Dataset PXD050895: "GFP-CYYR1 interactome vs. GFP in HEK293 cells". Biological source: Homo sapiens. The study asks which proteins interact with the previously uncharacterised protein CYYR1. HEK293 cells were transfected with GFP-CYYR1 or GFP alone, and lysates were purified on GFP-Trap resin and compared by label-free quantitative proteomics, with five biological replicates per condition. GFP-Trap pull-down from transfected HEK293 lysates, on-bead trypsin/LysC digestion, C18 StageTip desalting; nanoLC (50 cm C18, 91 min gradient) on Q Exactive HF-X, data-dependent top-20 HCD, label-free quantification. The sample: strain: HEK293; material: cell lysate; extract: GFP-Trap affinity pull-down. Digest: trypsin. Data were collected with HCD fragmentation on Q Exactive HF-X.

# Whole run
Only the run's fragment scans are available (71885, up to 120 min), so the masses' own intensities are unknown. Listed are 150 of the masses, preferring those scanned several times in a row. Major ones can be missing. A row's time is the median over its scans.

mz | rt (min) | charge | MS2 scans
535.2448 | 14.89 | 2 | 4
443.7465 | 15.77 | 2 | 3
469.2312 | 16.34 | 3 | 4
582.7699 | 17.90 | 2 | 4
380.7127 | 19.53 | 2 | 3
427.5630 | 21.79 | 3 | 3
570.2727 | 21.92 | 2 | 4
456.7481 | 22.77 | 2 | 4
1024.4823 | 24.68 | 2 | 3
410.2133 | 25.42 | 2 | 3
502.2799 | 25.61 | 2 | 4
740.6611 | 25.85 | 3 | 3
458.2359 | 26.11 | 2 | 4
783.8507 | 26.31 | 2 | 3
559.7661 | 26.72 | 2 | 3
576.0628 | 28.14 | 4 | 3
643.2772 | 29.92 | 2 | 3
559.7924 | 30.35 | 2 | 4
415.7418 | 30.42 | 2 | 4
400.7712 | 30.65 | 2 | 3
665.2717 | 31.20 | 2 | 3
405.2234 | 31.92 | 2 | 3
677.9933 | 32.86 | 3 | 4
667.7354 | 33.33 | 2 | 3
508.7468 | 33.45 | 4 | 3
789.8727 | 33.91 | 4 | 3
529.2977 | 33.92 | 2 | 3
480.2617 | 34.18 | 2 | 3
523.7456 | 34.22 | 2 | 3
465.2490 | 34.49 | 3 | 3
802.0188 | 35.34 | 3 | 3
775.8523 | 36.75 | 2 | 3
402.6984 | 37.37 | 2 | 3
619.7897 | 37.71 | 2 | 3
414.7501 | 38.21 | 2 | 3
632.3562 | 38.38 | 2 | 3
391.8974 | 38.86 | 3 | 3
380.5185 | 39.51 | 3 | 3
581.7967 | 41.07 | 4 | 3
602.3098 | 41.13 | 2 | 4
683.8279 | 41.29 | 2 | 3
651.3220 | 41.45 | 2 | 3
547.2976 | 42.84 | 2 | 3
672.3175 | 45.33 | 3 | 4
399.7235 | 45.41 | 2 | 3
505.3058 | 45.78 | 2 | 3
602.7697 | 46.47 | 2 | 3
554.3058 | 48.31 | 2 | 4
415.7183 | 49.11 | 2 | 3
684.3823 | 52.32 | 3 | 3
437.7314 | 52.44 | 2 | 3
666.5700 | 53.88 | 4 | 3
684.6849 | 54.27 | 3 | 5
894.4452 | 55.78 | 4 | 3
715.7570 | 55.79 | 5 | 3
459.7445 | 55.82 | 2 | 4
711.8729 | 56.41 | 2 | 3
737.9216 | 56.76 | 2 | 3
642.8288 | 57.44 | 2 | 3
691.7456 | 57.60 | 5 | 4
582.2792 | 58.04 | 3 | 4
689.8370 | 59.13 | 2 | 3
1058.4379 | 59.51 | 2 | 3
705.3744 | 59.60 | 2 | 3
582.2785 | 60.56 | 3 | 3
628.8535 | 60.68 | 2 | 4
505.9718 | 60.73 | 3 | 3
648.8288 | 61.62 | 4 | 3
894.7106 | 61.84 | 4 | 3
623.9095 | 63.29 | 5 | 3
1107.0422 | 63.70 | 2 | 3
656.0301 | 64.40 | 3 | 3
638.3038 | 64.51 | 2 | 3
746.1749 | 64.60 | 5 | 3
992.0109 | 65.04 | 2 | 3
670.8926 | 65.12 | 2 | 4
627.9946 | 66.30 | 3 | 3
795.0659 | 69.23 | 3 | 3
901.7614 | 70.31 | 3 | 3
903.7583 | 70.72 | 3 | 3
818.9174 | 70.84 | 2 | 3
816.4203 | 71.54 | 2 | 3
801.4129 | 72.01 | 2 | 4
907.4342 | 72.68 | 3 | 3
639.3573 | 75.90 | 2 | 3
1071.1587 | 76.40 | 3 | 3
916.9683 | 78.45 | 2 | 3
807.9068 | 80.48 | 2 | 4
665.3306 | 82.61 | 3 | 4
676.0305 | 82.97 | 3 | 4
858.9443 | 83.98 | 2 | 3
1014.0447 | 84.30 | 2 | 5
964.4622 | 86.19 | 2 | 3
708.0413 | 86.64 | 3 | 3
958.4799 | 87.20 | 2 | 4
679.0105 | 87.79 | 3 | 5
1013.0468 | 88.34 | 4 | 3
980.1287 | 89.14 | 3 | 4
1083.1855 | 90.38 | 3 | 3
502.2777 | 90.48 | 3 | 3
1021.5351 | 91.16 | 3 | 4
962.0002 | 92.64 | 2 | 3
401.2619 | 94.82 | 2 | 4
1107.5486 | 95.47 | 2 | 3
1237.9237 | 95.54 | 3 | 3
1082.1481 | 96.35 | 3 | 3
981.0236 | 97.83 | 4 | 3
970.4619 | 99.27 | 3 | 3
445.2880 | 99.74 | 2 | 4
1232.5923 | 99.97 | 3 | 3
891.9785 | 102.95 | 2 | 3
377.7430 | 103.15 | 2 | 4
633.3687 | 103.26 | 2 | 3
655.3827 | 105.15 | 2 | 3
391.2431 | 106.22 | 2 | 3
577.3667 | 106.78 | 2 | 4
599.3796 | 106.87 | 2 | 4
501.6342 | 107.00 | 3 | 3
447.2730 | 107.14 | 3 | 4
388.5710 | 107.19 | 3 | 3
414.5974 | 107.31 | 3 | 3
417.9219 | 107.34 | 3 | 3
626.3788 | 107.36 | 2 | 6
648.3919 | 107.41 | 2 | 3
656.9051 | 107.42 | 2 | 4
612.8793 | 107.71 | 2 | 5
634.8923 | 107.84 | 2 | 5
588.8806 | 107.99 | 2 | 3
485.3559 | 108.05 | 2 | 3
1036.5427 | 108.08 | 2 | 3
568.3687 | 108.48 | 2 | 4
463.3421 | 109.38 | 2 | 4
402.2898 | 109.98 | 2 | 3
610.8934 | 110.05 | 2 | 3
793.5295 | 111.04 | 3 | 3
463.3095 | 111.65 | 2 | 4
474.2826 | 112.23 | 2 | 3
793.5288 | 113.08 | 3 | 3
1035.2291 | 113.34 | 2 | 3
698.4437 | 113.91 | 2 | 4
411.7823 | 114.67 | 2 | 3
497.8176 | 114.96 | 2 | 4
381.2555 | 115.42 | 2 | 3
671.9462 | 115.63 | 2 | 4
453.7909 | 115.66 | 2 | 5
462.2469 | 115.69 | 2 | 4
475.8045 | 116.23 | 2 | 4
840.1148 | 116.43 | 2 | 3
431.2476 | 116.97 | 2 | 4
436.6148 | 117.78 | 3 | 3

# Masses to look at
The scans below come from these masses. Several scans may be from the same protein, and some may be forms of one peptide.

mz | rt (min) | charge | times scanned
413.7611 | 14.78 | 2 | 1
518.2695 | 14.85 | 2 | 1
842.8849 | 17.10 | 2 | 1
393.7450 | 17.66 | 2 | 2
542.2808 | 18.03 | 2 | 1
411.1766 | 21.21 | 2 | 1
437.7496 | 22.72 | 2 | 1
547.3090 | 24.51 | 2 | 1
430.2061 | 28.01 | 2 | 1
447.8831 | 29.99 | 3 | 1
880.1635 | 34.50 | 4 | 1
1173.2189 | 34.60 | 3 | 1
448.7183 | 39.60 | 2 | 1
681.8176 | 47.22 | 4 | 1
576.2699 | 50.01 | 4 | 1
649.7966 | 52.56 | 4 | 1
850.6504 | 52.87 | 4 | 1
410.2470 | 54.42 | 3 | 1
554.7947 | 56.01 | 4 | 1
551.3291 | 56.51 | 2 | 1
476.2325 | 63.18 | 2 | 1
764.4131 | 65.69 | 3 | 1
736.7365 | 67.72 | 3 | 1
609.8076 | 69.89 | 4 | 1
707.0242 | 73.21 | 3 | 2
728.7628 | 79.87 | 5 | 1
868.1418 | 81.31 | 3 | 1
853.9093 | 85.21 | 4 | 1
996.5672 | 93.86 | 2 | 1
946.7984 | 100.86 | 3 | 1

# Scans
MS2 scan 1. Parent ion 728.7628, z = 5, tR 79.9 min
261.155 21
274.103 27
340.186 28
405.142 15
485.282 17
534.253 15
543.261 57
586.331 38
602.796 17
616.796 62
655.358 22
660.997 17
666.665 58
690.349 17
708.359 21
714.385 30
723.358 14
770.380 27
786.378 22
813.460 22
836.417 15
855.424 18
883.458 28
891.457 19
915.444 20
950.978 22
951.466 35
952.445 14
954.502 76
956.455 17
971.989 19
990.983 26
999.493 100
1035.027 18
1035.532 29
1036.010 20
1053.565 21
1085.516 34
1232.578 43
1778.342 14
Peptide: DRHWLFTEFPELAPSQNQNHLKDWFLENK
Confidence in the match: 0.90
Protein: tRNA N(3)-cytidine methyltransferase METTL2A (METTL2A, Q96IZ6) (or a close relative)
Annotation: 261.155: y2 +NK; 836.417: y6; 951.466: y7 +D; 950.978: y15++; 999.493: y16++ +P; 666.665: y16+++; 1035.027: y17++ +A; 690.349: y17+++; 708.359: b5; 855.424: b6 +F; 956.455: b7 +T; 1085.516: b8 +E; 543.261: b8++; 1232.578: b9 +F; 616.796: b9++; 786.378: b12++ +PEL; 990.983: y16-NH3++; 534.253: b8-H2O++; 340.186: internal PEL; 1035.532: y17++ isotope

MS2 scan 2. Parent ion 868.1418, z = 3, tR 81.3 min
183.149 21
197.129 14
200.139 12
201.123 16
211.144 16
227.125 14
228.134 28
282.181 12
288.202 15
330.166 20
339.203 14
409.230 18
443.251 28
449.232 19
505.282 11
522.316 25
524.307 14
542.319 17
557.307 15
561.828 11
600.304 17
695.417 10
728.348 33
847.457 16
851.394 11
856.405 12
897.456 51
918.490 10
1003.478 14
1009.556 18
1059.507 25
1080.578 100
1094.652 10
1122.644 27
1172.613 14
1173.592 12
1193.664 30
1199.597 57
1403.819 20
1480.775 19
Peptide: ASRPGLLWQLPLAPVFQPTSHMR
Confidence in the match: 0.90
Protein: Folylpolyglutamate synthase, mitochondrial (FPGS, Q05932)
Annotation: 728.348: y6; 856.405: y7 +Q; 1003.478: y8 +F; 1199.597: y10 +PV; 600.304: y10++; 1480.775: y13 +PLA; 695.417: b7; 1009.556: b9 +WQ; 505.282: b9++; 1122.644: b10 +L; 561.828: b10++; 1403.819: b13 +PLA; 1094.652: a10; 282.181: internal PLA; 339.203: internal QLP
Likely also present: KQPFEDVTNPLQIMYSVSQGHRPVINEESLPYDIPHR, charge 5, m/z 867.64; its peaks: 409.230: y3; 522.316: y4; 897.456: y7; 1059.507: b9

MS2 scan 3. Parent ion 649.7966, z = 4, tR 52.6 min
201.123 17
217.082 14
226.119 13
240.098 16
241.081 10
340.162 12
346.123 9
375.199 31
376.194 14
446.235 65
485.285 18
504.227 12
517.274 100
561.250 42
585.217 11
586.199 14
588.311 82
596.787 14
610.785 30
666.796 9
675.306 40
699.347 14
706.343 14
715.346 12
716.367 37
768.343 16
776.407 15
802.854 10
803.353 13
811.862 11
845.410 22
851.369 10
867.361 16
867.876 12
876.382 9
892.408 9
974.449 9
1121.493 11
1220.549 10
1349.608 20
Peptide: VFHHNAWDNVEWSEEQAAAAER
Confidence in the match: 0.99
Protein: tRNA N(3)-cytidine methyltransferase METTL2A (METTL2A, Q96IZ6) (or a close relative)
Annotation: 375.199: y3 +AER; 446.235: y4 +A; 517.274: y5 +A; 588.311: y6 +A; 716.367: y7 +Q; 845.410: y8 +E; 974.449: y9 +E; 706.343: b6; 504.227: b8++ +WD; 1121.493: b9 +N; 561.250: b9++; 1220.549: b10 +V; 610.785: b10++; 1349.608: b11 +E; 675.306: b11++; 768.343: b12++ +W; 811.862: b13++ +S; 876.382: b14++ +E; 699.347: y7-NH3; 666.796: b11-NH3++; 802.854: b13-H2O++; 803.353: b13-NH3++; 867.876: b14-NH3++; 217.082: internal SE; 346.123: internal SEE

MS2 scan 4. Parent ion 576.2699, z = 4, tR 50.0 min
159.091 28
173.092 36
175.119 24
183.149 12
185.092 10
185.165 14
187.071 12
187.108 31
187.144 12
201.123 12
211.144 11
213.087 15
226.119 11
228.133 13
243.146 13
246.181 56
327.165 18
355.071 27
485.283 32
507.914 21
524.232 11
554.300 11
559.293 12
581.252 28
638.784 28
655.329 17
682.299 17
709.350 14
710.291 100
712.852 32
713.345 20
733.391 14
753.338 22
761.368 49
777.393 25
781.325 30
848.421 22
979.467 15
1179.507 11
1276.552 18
Peptide: RYTCGEAPDYDRSQWLDVK
Confidence in the match: 0.90
Protein: Glutathione S-transferase Mu 3 (GSTM3, P21266)
Annotation: 246.181: y2 +VK; 655.329: y10++; 761.368: y12++ +PD; 507.914: y12+++; 524.232: b4; 581.252: b5 +G; 710.291: b6 +E; 781.325: b7 +A; 682.299: a6; 753.338: a7; 185.092: internal PD-CO; 187.071: internal GE; 213.087: internal PD; 159.091: immonium W

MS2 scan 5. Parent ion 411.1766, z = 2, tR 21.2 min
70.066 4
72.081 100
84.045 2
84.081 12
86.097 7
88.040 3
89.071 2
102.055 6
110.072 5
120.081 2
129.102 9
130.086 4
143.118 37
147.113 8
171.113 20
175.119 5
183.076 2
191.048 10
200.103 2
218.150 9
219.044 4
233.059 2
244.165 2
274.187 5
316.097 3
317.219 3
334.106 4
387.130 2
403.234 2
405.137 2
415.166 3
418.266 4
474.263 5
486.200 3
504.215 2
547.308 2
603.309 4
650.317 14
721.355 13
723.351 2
Peptide: DCEAEVR
Confidence in the match: 0.99
Protein: Serine/threonine-protein phosphatase 2A 65 kDa regulatory subunit A alpha isoform (PPP2R1A, P30153) (or a close relative)
Annotation: 175.119: y1 +R; 274.187: y2 +V; 403.234: y3 +E; 474.263: y4 +A; 603.309: y5 +E; 219.044: b2 +DC; 88.040: a1; 191.048: a2; 233.059: internal CE; 72.081: immonium V; 84.045: immonium E-H2O; 102.055: immonium E

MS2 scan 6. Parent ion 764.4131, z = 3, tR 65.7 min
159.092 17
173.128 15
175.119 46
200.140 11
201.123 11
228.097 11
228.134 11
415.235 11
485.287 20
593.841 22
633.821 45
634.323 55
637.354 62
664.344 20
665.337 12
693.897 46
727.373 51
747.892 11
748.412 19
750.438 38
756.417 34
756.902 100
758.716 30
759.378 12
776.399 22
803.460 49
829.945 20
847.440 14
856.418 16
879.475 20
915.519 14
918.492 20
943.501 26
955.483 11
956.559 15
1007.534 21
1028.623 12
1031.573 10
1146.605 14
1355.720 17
Peptide: DVIRRPTFVPQWYVQQMK
Confidence in the match: 0.90
Protein: Zinc finger CCCH-type antiviral protein 1 (ZC3HAV1, Q7Z2W4)
Annotation: 727.373: y11++; 748.412: b12++; 829.945: b13++ +Y; 879.475: b14++ +V; 943.501: b15++ +Q; 1007.534: b16++ +Q; 159.092: immonium W

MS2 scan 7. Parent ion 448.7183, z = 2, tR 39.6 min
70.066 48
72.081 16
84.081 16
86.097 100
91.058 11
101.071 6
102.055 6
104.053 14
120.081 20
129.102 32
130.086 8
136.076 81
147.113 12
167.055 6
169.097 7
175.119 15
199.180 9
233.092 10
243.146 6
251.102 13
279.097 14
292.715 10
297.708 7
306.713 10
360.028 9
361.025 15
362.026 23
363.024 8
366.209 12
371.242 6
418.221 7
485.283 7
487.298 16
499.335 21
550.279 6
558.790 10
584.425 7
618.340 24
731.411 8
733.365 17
Peptide: YDMAQLR
Confidence in the match: 0.98
Protein: tRNA N(3)-cytidine methyltransferase METTL2A (METTL2A, Q96IZ6) (or a close relative)
Annotation: 175.119: y1 +R; 487.298: y4 +AQL; 618.340: y5 +M; 733.365: y6 +D; 279.097: b2 +YD; 251.102: a2; 86.097: immonium L/I; 101.071: immonium Q; 104.053: immonium M; 136.076: immonium Y

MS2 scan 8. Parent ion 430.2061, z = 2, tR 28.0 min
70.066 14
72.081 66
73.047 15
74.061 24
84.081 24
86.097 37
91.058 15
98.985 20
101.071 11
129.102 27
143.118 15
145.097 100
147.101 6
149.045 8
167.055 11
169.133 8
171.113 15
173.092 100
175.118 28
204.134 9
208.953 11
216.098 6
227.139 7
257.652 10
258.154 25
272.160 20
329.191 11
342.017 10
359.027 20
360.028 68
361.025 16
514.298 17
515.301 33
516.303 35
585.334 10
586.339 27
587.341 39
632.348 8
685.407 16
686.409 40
Peptide: NTEWPGR
Confidence in the match: 0.80
Protein: Folylpolyglutamate synthase, mitochondrial (FPGS, Q05932), if the peptide is right
Annotation: 175.118: y1 +R; 329.191: y3 +PG; 216.098: b2 +NT; 70.066: immonium P; 74.061: immonium T

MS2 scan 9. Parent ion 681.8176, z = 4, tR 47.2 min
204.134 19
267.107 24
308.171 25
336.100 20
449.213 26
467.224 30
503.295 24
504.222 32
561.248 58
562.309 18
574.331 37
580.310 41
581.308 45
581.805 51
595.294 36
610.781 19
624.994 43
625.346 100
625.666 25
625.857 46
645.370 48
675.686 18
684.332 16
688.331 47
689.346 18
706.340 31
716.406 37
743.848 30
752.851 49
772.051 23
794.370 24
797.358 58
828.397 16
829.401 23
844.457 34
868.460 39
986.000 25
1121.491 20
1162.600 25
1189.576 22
Relative to scan 3, the neutral mass is about 128.08 Da heavier. Shared peaks include scan 3's b6, b8++, b9, b9++ and b10++. Shifted by that mass: scan 3's y3 to 503.295 (y4 here), y4 to 574.331 (y5 here), y5 to 645.370 (y6 here), y6 to 716.406 (y7 here), y7 to 844.457 (y8 here).
Peptide: VFHHNAWDNVEWSEEQAAAAERK
Confidence in the match: 0.99
Protein: tRNA N(3)-cytidine methyltransferase METTL2A (METTL2A, Q96IZ6) (or a close relative)
Annotation: 503.295: y4; 574.331: y5 +A; 645.370: y6 +A; 716.406: y7 +A; 844.457: y8 +Q; 1189.576: y11 +SEE; 595.294: y11++; 688.331: y12++ +W; 752.851: y13++ +E; 706.340: b6; 504.222: b8++ +WD; 1121.491: b9 +N; 561.248: b9++; 610.781: b10++ +V; 743.848: y13-H2O++

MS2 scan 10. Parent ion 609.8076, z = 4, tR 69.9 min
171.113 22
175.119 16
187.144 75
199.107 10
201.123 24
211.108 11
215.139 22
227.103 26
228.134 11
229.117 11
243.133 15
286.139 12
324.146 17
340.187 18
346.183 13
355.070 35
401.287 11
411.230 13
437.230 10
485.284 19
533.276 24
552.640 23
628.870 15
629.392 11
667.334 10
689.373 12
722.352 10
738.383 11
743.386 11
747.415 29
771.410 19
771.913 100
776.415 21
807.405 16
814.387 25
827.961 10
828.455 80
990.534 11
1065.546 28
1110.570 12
Peptide: HWLFTEFPELAPSQNQNHLK
Confidence in the match: 0.90
Protein: tRNA N(3)-cytidine methyltransferase METTL2A (METTL2A, Q96IZ6) (or a close relative)
Annotation: 1065.546: y9; 533.276: y9++; 738.383: y13++; 667.334: y17+++; 324.146: b2 +HW; 437.230: b3 +L; 814.387: b6 +FTE

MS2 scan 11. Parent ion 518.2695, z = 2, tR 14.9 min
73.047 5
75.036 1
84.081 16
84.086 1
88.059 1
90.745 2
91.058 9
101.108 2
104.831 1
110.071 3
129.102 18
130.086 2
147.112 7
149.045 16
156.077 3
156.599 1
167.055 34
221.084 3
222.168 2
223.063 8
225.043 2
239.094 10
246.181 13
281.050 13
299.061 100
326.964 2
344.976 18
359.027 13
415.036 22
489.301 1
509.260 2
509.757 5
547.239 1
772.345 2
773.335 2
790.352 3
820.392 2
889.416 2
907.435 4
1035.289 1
Peptide: KSESDKDVK
Confidence in the match: 0.90
Protein: Serine/arginine-rich splicing factor 11 (SRSF11, Q05519)
Annotation: 147.112: y1 +K; 246.181: y2 +V; 489.301: y4 +KD; 820.392: y7 +ESD; 907.435: y8 +S; 547.239: b5; 790.352: b7 +KD; 889.416: b8 +V; 129.102: y1-H2O; 130.086: y1-NH3; 772.345: b7-H2O; 773.335: b7-NH3; 101.108: a1; 509.260: parent-H2O++; 509.757: parent-NH3++; 84.081: immonium K-NH3

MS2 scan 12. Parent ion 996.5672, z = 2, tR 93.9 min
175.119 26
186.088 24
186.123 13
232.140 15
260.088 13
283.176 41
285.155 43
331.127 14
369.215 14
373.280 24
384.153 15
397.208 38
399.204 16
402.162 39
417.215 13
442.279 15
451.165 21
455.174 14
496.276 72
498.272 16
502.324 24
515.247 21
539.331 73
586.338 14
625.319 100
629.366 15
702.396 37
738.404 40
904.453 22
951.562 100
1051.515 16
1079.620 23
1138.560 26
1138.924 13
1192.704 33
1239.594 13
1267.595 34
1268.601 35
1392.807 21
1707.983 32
Peptide: QGVPAFTVLQPEGPLAVLR
Confidence in the match: 0.90
Protein: Folylpolyglutamate synthase, mitochondrial (FPGS, Q05932)
Annotation: 175.119: y1 +R; 951.562: y9; 1079.620: y10 +Q; 1192.704: y11 +L; 1707.983: y16; 186.088: b2 +QG; 285.155: b3 +V; 397.208: internal EGPL; 417.215: internal PAFT; 629.366: internal PAFTVL

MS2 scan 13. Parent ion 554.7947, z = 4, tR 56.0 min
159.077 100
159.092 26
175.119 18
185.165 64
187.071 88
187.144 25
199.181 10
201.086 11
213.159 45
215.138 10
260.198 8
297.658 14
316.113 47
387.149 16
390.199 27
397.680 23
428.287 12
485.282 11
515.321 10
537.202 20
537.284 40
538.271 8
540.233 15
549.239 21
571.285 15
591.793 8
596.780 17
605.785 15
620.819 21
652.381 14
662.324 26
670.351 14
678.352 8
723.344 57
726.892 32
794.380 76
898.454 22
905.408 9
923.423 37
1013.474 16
Peptide: AAERGHGDICSLLLQHSPALK
Confidence in the match: 0.90
Protein: Ankyrin repeat domain-containing protein 39 (ANKRD39, Q53RE8)
Annotation: 260.198: y2 +LK; 428.287: y4 +PA; 515.321: y5 +S; 652.381: y6 +H; 397.680: b8++; 549.239: b11++ +ICS; 605.785: b12++ +L; 662.324: b13++ +L; 540.233: b11-H2O++; 596.780: b12-H2O++

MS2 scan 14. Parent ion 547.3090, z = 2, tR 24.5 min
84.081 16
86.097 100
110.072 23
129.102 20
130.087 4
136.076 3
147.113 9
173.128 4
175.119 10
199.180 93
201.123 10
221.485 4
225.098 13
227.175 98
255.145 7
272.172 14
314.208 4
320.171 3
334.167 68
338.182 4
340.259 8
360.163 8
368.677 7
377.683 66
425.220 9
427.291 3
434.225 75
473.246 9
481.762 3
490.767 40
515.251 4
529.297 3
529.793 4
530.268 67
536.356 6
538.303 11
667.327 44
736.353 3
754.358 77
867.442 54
Peptide: LLLSHGSNPR
Confidence in the match: 0.99
Protein: Ankyrin repeat domain-containing protein 39 (ANKRD39, Q53RE8)
Annotation: 175.119: y1 +R; 272.172: y2 +P; 473.246: y4 +SN; 530.268: y5 +G; 667.327: y6 +H; 334.167: y6++; 754.358: y7 +S; 377.683: y7++; 867.442: y8 +L; 434.225: y8++; 490.767: y9++ +L; 227.175: b2 +LL; 340.259: b3 +L; 427.291: b4 +S; 255.145: y2-NH3; 736.353: y7-H2O; 368.677: y7-H2O++; 425.220: y8-H2O++; 481.762: y9-H2O++; 199.180: a2; 538.303: parent-H2O++; 173.128: internal LS-CO; 201.123: internal LS; 225.098: internal SH; 314.208: internal LLS; 320.171: internal LSH-H2O; 338.182: internal LSH; 86.097: immonium L/I; 110.072: immonium H

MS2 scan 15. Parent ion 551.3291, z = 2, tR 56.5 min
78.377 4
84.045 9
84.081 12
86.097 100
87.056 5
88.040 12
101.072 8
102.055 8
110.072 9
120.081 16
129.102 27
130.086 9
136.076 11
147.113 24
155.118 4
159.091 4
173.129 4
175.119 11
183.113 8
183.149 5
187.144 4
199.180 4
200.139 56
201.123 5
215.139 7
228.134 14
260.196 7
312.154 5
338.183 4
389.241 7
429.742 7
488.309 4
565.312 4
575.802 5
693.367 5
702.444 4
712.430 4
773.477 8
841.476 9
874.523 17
Peptide: NLTATLVLEK
Confidence in the match: 0.98
Protein: HAUS augmin-like complex subunit 1 (HAUS1, Q96CS2)
Annotation: 147.113: y1 +K; 389.241: y3 +LE; 488.309: y4 +V; 702.444: y6 +TL; 773.477: y7 +A; 874.523: y8 +T; 228.134: b2 +NL; 129.102: y1-H2O; 130.086: y1-NH3; 312.154: b3-NH3; 87.056: a1; 200.139: a2; 187.144: internal LT-CO; 215.139: internal LT; 84.045: immonium E-H2O; 84.081: immonium K-NH3; 86.097: immonium L/I; 102.055: immonium E

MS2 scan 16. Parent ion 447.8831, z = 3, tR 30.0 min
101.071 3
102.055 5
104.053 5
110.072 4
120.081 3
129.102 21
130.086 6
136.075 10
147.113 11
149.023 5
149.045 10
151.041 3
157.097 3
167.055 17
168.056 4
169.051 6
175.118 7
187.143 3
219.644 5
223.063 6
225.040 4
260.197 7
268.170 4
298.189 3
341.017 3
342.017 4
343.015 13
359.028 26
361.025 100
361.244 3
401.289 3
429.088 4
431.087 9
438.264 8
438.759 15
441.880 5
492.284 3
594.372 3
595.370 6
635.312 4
Peptide: QDYKEGEMTLK
Confidence in the match: 0.90
Protein: Proteasome subunit alpha type-4 (PSMA4, P25789)
Annotation: 147.113: y1 +K; 260.197: y2 +L; 361.244: y3 +T; 492.284: y4 +M; 129.102: y1-H2O; 130.086: y1-NH3; 101.071: a1; 441.880: parent-H2O+++; 102.055: immonium E; 104.053: immonium M; 136.075: immonium Y

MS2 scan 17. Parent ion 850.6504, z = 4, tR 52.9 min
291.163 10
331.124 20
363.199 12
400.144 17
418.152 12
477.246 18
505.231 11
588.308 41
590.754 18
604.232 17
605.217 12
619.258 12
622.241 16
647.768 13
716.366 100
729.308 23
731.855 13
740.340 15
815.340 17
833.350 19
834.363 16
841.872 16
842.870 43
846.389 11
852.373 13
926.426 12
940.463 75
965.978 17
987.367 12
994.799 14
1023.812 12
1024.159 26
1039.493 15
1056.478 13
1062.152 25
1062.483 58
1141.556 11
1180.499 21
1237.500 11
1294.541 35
Peptide: SQDSYPVSPRPFSSPSMSPSHGMNIHNLASGK
Confidence in the match: 0.60
Protein: Ran-binding protein 9 (RANBP9, Q96S59), if the peptide is right
Annotation: 291.163: y3 +SGK; 1141.556: y11; 731.855: y14++ +PSH; 940.463: y27+++; 994.799: y28+++ +Y; 1023.812: y29+++ +S; 1062.152: y30+++ +D; 331.124: b3 +SQD; 418.152: b4 +S; 400.144: b4-H2O; 846.389: parent-NH3++++; 1062.483: y30+++ isotope

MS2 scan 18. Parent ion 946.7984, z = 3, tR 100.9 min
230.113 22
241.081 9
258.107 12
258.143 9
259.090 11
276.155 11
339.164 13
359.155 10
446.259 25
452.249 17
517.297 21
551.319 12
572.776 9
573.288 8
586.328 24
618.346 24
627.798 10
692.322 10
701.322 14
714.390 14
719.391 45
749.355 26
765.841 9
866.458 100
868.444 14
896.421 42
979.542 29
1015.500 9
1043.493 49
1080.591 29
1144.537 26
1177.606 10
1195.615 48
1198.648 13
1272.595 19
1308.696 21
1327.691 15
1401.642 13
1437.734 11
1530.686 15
Peptide: GDGTRVYFFTQEELDTLFTTAGLEK
Confidence in the match: 0.99
Protein: tRNA N(3)-cytidine methyltransferase METTL2A (METTL2A, Q96IZ6) (or a close relative)
Annotation: 276.155: y2 +EK; 446.259: y4 +GL; 517.297: y5 +A; 618.346: y6 +T; 719.391: y7 +T; 866.458: y8 +F; 979.542: y9 +L; 1080.591: y10 +T; 1195.615: y11 +D; 1308.696: y12 +L; 1437.734: y13 +E; 749.355: b7; 896.421: b8 +F; 1043.493: b9 +F; 1144.537: b10 +T; 572.776: b10++; 1272.595: b11 +Q; 1401.642: b12 +E; 701.322: b12++; 1530.686: b13 +E; 765.841: b13++; 258.143: y2-H2O; 1177.606: y11-H2O; 627.798: b11-H2O++; 692.322: b12-H2O++; 1015.500: a9; 230.113: internal TQ; 241.081: internal EE-H2O; 258.107: internal QE; 259.090: internal EE; 359.155: internal TQE

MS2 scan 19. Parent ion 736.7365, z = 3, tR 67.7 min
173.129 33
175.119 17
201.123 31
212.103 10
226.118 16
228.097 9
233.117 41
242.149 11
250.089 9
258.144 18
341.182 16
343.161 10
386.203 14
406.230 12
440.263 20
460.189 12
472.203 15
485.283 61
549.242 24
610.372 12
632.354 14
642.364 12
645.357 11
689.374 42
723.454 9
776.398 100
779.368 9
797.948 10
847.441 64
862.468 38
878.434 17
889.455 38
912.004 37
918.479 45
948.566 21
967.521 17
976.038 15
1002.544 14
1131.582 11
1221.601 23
Peptide: SGLQVEDLDRLNIIHVTGTK
Confidence in the match: 0.90
Protein: Folylpolyglutamate synthase, mitochondrial (FPGS, Q05932)
Annotation: 406.230: y4; 642.364: y6 +HV; 797.948: y14++; 862.468: y15++ +E; 912.004: y16++ +V; 976.038: y17++ +Q; 258.144: b3 +SGL; 386.203: b4 +Q; 967.521: y17-NH3++

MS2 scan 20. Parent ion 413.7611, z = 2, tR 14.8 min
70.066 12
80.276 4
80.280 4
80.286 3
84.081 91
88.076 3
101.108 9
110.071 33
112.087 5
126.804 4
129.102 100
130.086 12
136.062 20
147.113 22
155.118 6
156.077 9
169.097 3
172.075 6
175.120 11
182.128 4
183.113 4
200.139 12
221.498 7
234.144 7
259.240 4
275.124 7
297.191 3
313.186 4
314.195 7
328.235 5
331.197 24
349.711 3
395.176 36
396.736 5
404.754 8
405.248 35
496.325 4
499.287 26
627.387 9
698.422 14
Peptide: KAKPAPSK
Confidence in the match: 0.99
Protein: Activator of 90 kDa heat shock protein ATPase homolog 1 (AHSA1, O95433)
Annotation: 147.113: y1 +K; 234.144: y2 +S; 331.197: y3 +P; 499.287: y5 +PA; 627.387: y6 +K; 314.195: y6++; 698.422: y7 +A; 349.711: y7++; 200.139: b2 +KA; 328.235: b3 +K; 496.325: b5 +PA; 297.191: b6++ +P; 129.102: y1-H2O; 130.086: y1-NH3; 313.186: y3-H2O; 182.128: b2-H2O; 183.113: b2-NH3; 101.108: a1; 404.754: parent-H2O++; 405.248: parent-NH3++; 70.066: immonium P; 84.081: immonium K-NH3

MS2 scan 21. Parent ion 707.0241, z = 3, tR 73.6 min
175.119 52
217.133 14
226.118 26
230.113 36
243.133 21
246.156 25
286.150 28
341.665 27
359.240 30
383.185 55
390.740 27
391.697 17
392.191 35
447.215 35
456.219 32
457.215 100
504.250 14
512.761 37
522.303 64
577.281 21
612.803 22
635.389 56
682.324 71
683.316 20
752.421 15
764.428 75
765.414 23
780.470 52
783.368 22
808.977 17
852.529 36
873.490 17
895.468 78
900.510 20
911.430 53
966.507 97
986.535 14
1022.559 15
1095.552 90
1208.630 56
Peptide: QRGDPQTQLEAMELYLAR
Confidence in the match: 0.99
Protein: Folylpolyglutamate synthase, mitochondrial (FPGS, Q05932)
Annotation: 175.119: y1 +R; 246.156: y2 +A; 359.240: y3 +L; 522.303: y4 +Y; 635.389: y5 +L; 764.428: y6 +E; 895.468: y7 +M; 966.507: y8 +A; 1095.552: y9 +E; 1208.630: y10 +L; 457.215: b4; 682.324: b6 +PQ; 341.665: b6++; 783.368: b7 +T; 392.191: b7++; 911.430: b8 +Q; 456.219: b8++; 512.761: b9++ +L; 577.281: b10++ +E; 612.803: b11++ +A; 383.185: b7-H2O++; 447.215: b8-H2O++; 504.250: b9-NH3++; 226.118: internal PQ; 230.113: internal QT; 243.133: internal LE

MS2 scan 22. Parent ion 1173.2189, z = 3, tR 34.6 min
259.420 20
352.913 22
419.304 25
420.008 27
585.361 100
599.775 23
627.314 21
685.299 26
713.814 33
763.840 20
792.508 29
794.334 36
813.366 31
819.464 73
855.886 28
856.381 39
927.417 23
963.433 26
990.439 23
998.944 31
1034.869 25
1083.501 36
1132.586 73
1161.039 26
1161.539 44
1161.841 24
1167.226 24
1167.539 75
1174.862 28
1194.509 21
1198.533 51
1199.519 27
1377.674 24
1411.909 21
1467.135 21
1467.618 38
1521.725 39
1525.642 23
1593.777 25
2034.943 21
Peptide: NRGSGFGHNGVDGNGVGQSQAGSGSTPSEPHPVLEK
Confidence in the match: 0.90
Protein: YTH domain-containing family protein 2 (YTHDF2, Q9Y5A9)
Annotation: 585.361: y5; 819.464: y7 +PH; 1132.586: y10 +PSE; 1377.674: y13 +GST; 1521.725: y15 +GS; 813.366: b8; 927.417: b9 +N; 1083.501: b11 +GV; 1198.533: b12 +D; 599.775: b12++; 685.299: b14++ +GN; 713.814: b15++ +G; 855.886: b18++ +VGQ; 963.433: b20++ +SQ; 998.944: b21++ +A; 1467.135: b31++; 990.439: b21-NH3++; 1167.226: parent-H2O+++; 1167.539: parent-NH3+++; 856.381: b18++ isotope

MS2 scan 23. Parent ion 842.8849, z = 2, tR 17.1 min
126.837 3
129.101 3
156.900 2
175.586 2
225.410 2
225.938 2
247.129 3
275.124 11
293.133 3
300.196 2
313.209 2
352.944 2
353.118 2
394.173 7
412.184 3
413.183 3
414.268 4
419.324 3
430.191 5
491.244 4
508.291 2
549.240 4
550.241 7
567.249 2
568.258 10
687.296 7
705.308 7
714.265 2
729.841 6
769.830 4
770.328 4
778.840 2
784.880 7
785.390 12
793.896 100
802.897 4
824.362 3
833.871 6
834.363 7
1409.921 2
Peptide: no confident match

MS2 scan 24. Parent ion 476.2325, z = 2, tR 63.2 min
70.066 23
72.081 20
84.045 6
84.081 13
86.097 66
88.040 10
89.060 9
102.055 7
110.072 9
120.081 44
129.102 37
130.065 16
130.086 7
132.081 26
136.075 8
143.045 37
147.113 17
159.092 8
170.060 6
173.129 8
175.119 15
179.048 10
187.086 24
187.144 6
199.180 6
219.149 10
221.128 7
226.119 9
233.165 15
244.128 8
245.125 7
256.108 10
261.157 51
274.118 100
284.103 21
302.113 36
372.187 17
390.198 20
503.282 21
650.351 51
Peptide: DWFLENK
Confidence in the match: 0.99
Protein: tRNA N(3)-cytidine methyltransferase METTL2A (METTL2A, Q96IZ6) (or a close relative)
Annotation: 147.113: y1 +K; 261.157: y2 +N; 390.198: y3 +E; 503.282: y4 +L; 650.351: y5 +F; 302.113: b2 +DW; 129.102: y1-H2O; 130.086: y1-NH3; 244.128: y2-NH3; 372.187: y3-H2O; 284.103: b2-H2O; 88.040: a1; 274.118: a2; 84.045: immonium E-H2O; 84.081: immonium K-NH3; 86.097: immonium L/I; 102.055: immonium E; 120.081: immonium F; 159.092: immonium W

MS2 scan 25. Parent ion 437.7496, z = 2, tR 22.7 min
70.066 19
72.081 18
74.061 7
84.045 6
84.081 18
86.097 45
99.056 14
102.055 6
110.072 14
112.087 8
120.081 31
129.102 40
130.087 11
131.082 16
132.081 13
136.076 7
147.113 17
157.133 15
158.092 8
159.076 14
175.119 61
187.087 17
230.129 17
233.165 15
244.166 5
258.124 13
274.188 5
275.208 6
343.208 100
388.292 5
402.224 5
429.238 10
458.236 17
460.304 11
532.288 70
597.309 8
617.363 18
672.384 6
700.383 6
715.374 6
Peptide: FLRDPAR
Confidence in the match: 0.80
Protein: tRNA N(3)-cytidine methyltransferase METTL2A (METTL2A, Q96IZ6), if the peptide is right
Annotation: 175.119: y1 +R; 343.208: y3 +PA; 458.236: y4 +D; 532.288: b4; 700.383: b6 +PA; 158.092: y1-NH3; 597.309: y5-NH3; 233.165: a2; 672.384: a6; 429.238: parent-NH3++; 70.066: immonium P; 86.097: immonium L/I; 112.087: immonium R-NH3; 120.081: immonium F

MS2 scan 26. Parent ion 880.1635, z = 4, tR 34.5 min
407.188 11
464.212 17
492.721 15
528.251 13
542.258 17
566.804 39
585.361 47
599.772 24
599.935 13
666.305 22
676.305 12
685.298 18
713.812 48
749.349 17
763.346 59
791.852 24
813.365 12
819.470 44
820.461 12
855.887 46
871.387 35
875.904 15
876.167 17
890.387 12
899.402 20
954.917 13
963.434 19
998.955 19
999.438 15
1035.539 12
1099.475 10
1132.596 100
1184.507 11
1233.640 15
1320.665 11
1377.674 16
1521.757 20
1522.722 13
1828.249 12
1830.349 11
Same neutral mass as scan 22, in a different charge state and at about the same time. Recurring here: that scan's b18++, b20++, b21++, y5, y7, y10, y13 and y15.
Peptide: NRGSGFGHNGVDGNGVGQSQAGSGSTPSEPHPVLEK
Confidence in the match: 0.99
Protein: YTH domain-containing family protein 2 (YTHDF2, Q9Y5A9)
Annotation: 585.361: y5; 819.470: y7 +PH; 1035.539: y9 +SE; 1132.596: y10 +P; 566.804: y10++; 1233.640: y11 +T; 1320.665: y12 +S; 1377.674: y13 +G; 1521.757: y15 +GS; 676.305: b7; 813.365: b8 +H; 407.188: b8++; 464.212: b9++ +N; 492.721: b10++ +G; 542.258: b11++ +V; 599.772: b12++ +D; 685.298: b14++ +GN; 713.812: b15++ +G; 763.346: b16++ +V; 791.852: b17++ +G; 528.251: b17+++; 855.887: b18++ +Q; 899.402: b19++ +S; 599.935: b19+++; 963.434: b20++ +Q; 998.955: b21++ +A; 666.305: b21+++; 1099.475: b24++ +GSG; 890.387: b19-H2O++; 954.917: b20-NH3++; 1184.507: b26-H2O++; 875.904: parent-NH3++++

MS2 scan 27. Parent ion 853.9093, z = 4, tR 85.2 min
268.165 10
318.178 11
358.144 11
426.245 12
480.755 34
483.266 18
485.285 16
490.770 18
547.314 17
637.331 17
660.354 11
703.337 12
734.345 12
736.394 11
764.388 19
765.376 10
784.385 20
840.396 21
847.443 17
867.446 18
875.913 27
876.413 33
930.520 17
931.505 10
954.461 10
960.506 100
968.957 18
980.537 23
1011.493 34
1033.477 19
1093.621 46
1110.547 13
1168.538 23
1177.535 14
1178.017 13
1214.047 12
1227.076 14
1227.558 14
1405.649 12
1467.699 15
Peptide: REEMTDDRAWYLIAWENSSVPVAFSHFR
Confidence in the match: 0.90
Protein: N-alpha-acetyltransferase 40 (NAA40, Q86UY6)
Annotation: 764.388: y6; 960.506: y8 +PV; 480.755: y8++; 840.396: b13++; 875.913: b14++ +A; 968.957: b15++ +W; 1033.477: b16++ +E; 1177.535: b19++ +NSS; 1227.076: b20++ +V; 1168.538: b19-H2O++; 268.165: internal PVA; 876.413: b14++ isotope
Likely also present: THLRDMIILPEMVGSMVGVYNGK, charge 3, m/z 854.11; its peaks: 318.178: y3; 637.331: y6; 867.446: b7; 980.537: b8; 1011.493: y10; 1093.621: b9; 1467.699: y14

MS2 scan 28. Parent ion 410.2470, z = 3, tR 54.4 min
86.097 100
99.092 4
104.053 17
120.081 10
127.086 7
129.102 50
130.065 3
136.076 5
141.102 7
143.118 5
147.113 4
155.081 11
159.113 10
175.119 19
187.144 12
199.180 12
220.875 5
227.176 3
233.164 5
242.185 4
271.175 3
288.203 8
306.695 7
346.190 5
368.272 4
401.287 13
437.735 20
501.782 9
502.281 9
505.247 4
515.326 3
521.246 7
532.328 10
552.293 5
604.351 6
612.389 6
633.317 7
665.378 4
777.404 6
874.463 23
Peptide: LLKPGGMMLLR
Confidence in the match: 0.99
Protein: tRNA N(3)-cytidine methyltransferase METTL2A (METTL2A, Q96IZ6)
Annotation: 175.119: y1 +R; 288.203: y2 +L; 401.287: y3 +L; 532.328: y4 +M; 777.404: y7 +GGM; 874.463: y8 +P; 437.735: y8++; 501.782: y9++ +K; 227.176: b2 +LL; 271.175: y2-NH3; 199.180: a2; 127.086: internal PG-CO; 155.081: internal PG; 242.185: internal LK; 86.097: immonium L/I; 104.053: immonium M; 502.281: y9++ isotope

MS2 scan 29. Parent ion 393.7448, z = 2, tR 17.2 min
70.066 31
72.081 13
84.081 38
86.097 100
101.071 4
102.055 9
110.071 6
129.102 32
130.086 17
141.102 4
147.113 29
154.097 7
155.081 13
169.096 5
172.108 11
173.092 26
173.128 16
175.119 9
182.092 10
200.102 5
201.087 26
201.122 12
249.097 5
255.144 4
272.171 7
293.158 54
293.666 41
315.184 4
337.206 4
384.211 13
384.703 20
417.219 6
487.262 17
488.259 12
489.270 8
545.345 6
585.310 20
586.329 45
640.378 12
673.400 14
Peptide: GAIRIEK
Confidence in the match: 0.80
Protein: Insulin-like growth factor 1 receptor (IGF1R, P08069), if the peptide is right
Annotation: 147.113: y1 +K; 545.345: y4 +RIE; 640.378: b6; 129.102: y1-H2O; 130.086: y1-NH3; 101.071: a2; 84.081: immonium K-NH3; 86.097: immonium L/I; 102.055: immonium E

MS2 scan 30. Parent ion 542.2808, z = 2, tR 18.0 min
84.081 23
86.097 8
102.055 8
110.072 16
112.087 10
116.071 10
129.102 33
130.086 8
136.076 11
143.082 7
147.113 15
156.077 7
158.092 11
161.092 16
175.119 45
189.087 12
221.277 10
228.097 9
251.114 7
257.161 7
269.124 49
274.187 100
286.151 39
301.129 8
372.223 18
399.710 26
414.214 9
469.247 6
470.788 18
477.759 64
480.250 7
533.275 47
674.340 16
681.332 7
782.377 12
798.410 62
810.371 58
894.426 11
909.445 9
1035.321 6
Peptide: ERPSGGPEVR
Confidence in the match: 0.99
Protein: Folylpolyglutamate synthase, mitochondrial (FPGS, Q05932)
Annotation: 175.119: y1 +R; 274.187: y2 +V; 798.410: y8; 399.710: y8++; 477.759: y9++ +R; 286.151: b2 +ER; 681.332: b7; 810.371: b8 +E; 909.445: b9 +V; 158.092: y1-NH3; 257.161: y2-NH3; 469.247: y9-NH3++; 269.124: b2-NH3; 102.055: a1; 782.377: a8; 533.275: parent-H2O++; 112.087: immonium R-NH3

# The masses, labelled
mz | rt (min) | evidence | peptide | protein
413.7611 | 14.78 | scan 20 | KAKPAPSK | AHSA1
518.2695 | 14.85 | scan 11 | KSESDKDVK | SRSF11
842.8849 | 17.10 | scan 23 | no label | -
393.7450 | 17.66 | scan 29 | GAIRIEK (uncertain) | IGF1R, if the peptide is right
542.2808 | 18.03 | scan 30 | ERPSGGPEVR | FPGS
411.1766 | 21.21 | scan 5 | DCEAEVR | PPP2R1A (or a close relative)
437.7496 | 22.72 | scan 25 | FLRDPAR (uncertain) | METTL2A, if the peptide is right
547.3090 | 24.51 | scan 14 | LLLSHGSNPR | ANKRD39
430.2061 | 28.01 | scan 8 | NTEWPGR (uncertain) | FPGS, if the peptide is right
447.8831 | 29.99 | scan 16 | QDYKEGEMTLK | PSMA4
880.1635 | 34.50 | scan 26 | NRGSGFGHNGVDGNGVGQSQAGSGSTPSEPHPVLEK | YTHDF2
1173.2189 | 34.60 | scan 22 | NRGSGFGHNGVDGNGVGQSQAGSGSTPSEPHPVLEK | YTHDF2
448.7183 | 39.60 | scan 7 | YDMAQLR | METTL2A (or a close relative)
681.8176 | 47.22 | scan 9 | VFHHNAWDNVEWSEEQAAAAERK | METTL2A (or a close relative)
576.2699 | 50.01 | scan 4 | RYTCGEAPDYDRSQWLDVK | GSTM3
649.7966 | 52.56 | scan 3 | VFHHNAWDNVEWSEEQAAAAER | METTL2A (or a close relative)
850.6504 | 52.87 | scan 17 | SQDSYPVSPRPFSSPSMSPSHGMNIHNLASGK (uncertain) | RANBP9, if the peptide is right
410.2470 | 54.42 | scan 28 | LLKPGGMMLLR | METTL2A
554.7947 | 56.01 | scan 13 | AAERGHGDICSLLLQHSPALK | ANKRD39
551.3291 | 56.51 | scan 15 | NLTATLVLEK | HAUS1
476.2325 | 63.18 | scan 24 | DWFLENK | METTL2A (or a close relative)
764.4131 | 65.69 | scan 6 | DVIRRPTFVPQWYVQQMK | ZC3HAV1
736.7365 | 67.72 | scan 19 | SGLQVEDLDRLNIIHVTGTK | FPGS
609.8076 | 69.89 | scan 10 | HWLFTEFPELAPSQNQNHLK | METTL2A (or a close relative)
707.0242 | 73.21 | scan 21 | QRGDPQTQLEAMELYLAR | FPGS
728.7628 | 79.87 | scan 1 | DRHWLFTEFPELAPSQNQNHLKDWFLENK | METTL2A (or a close relative)
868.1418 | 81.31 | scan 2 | ASRPGLLWQLPLAPVFQPTSHMR | FPGS
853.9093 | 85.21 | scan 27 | REEMTDDRAWYLIAWENSSVPVAFSHFR | NAA40
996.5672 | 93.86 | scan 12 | QGVPAFTVLQPEGPLAVLR | FPGS
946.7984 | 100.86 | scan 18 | GDGTRVYFFTQEELDTLFTTAGLEK | METTL2A (or a close relative)

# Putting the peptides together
- Scans 1, 3, 7, 9, 10, 18, 24 and 28: 8 peptides of tRNA N(3)-cytidine methyltransferase METTL2A (METTL2A, Q96IZ6). These scans cover residues 31-53, 92-120, 281-291, 296-302 and 317-341 of its 378 residues. 7 of the peptides could also come from a close relative. Scan 25 may belong here too.
- Scans 2, 12, 19, 21 and 30: 5 peptides of Folylpolyglutamate synthase, mitochondrial (FPGS, Q05932). These scans cover residues 68-105, 249-267, 330-352 and 400-409 of its 587 residues. Scan 8 may belong here too.
- Scans 13 and 14: 2 peptides of Ankyrin repeat domain-containing protein 39 (ANKRD39, Q53RE8). These scans cover residues 115-124 and 137-157 of its 183 residues.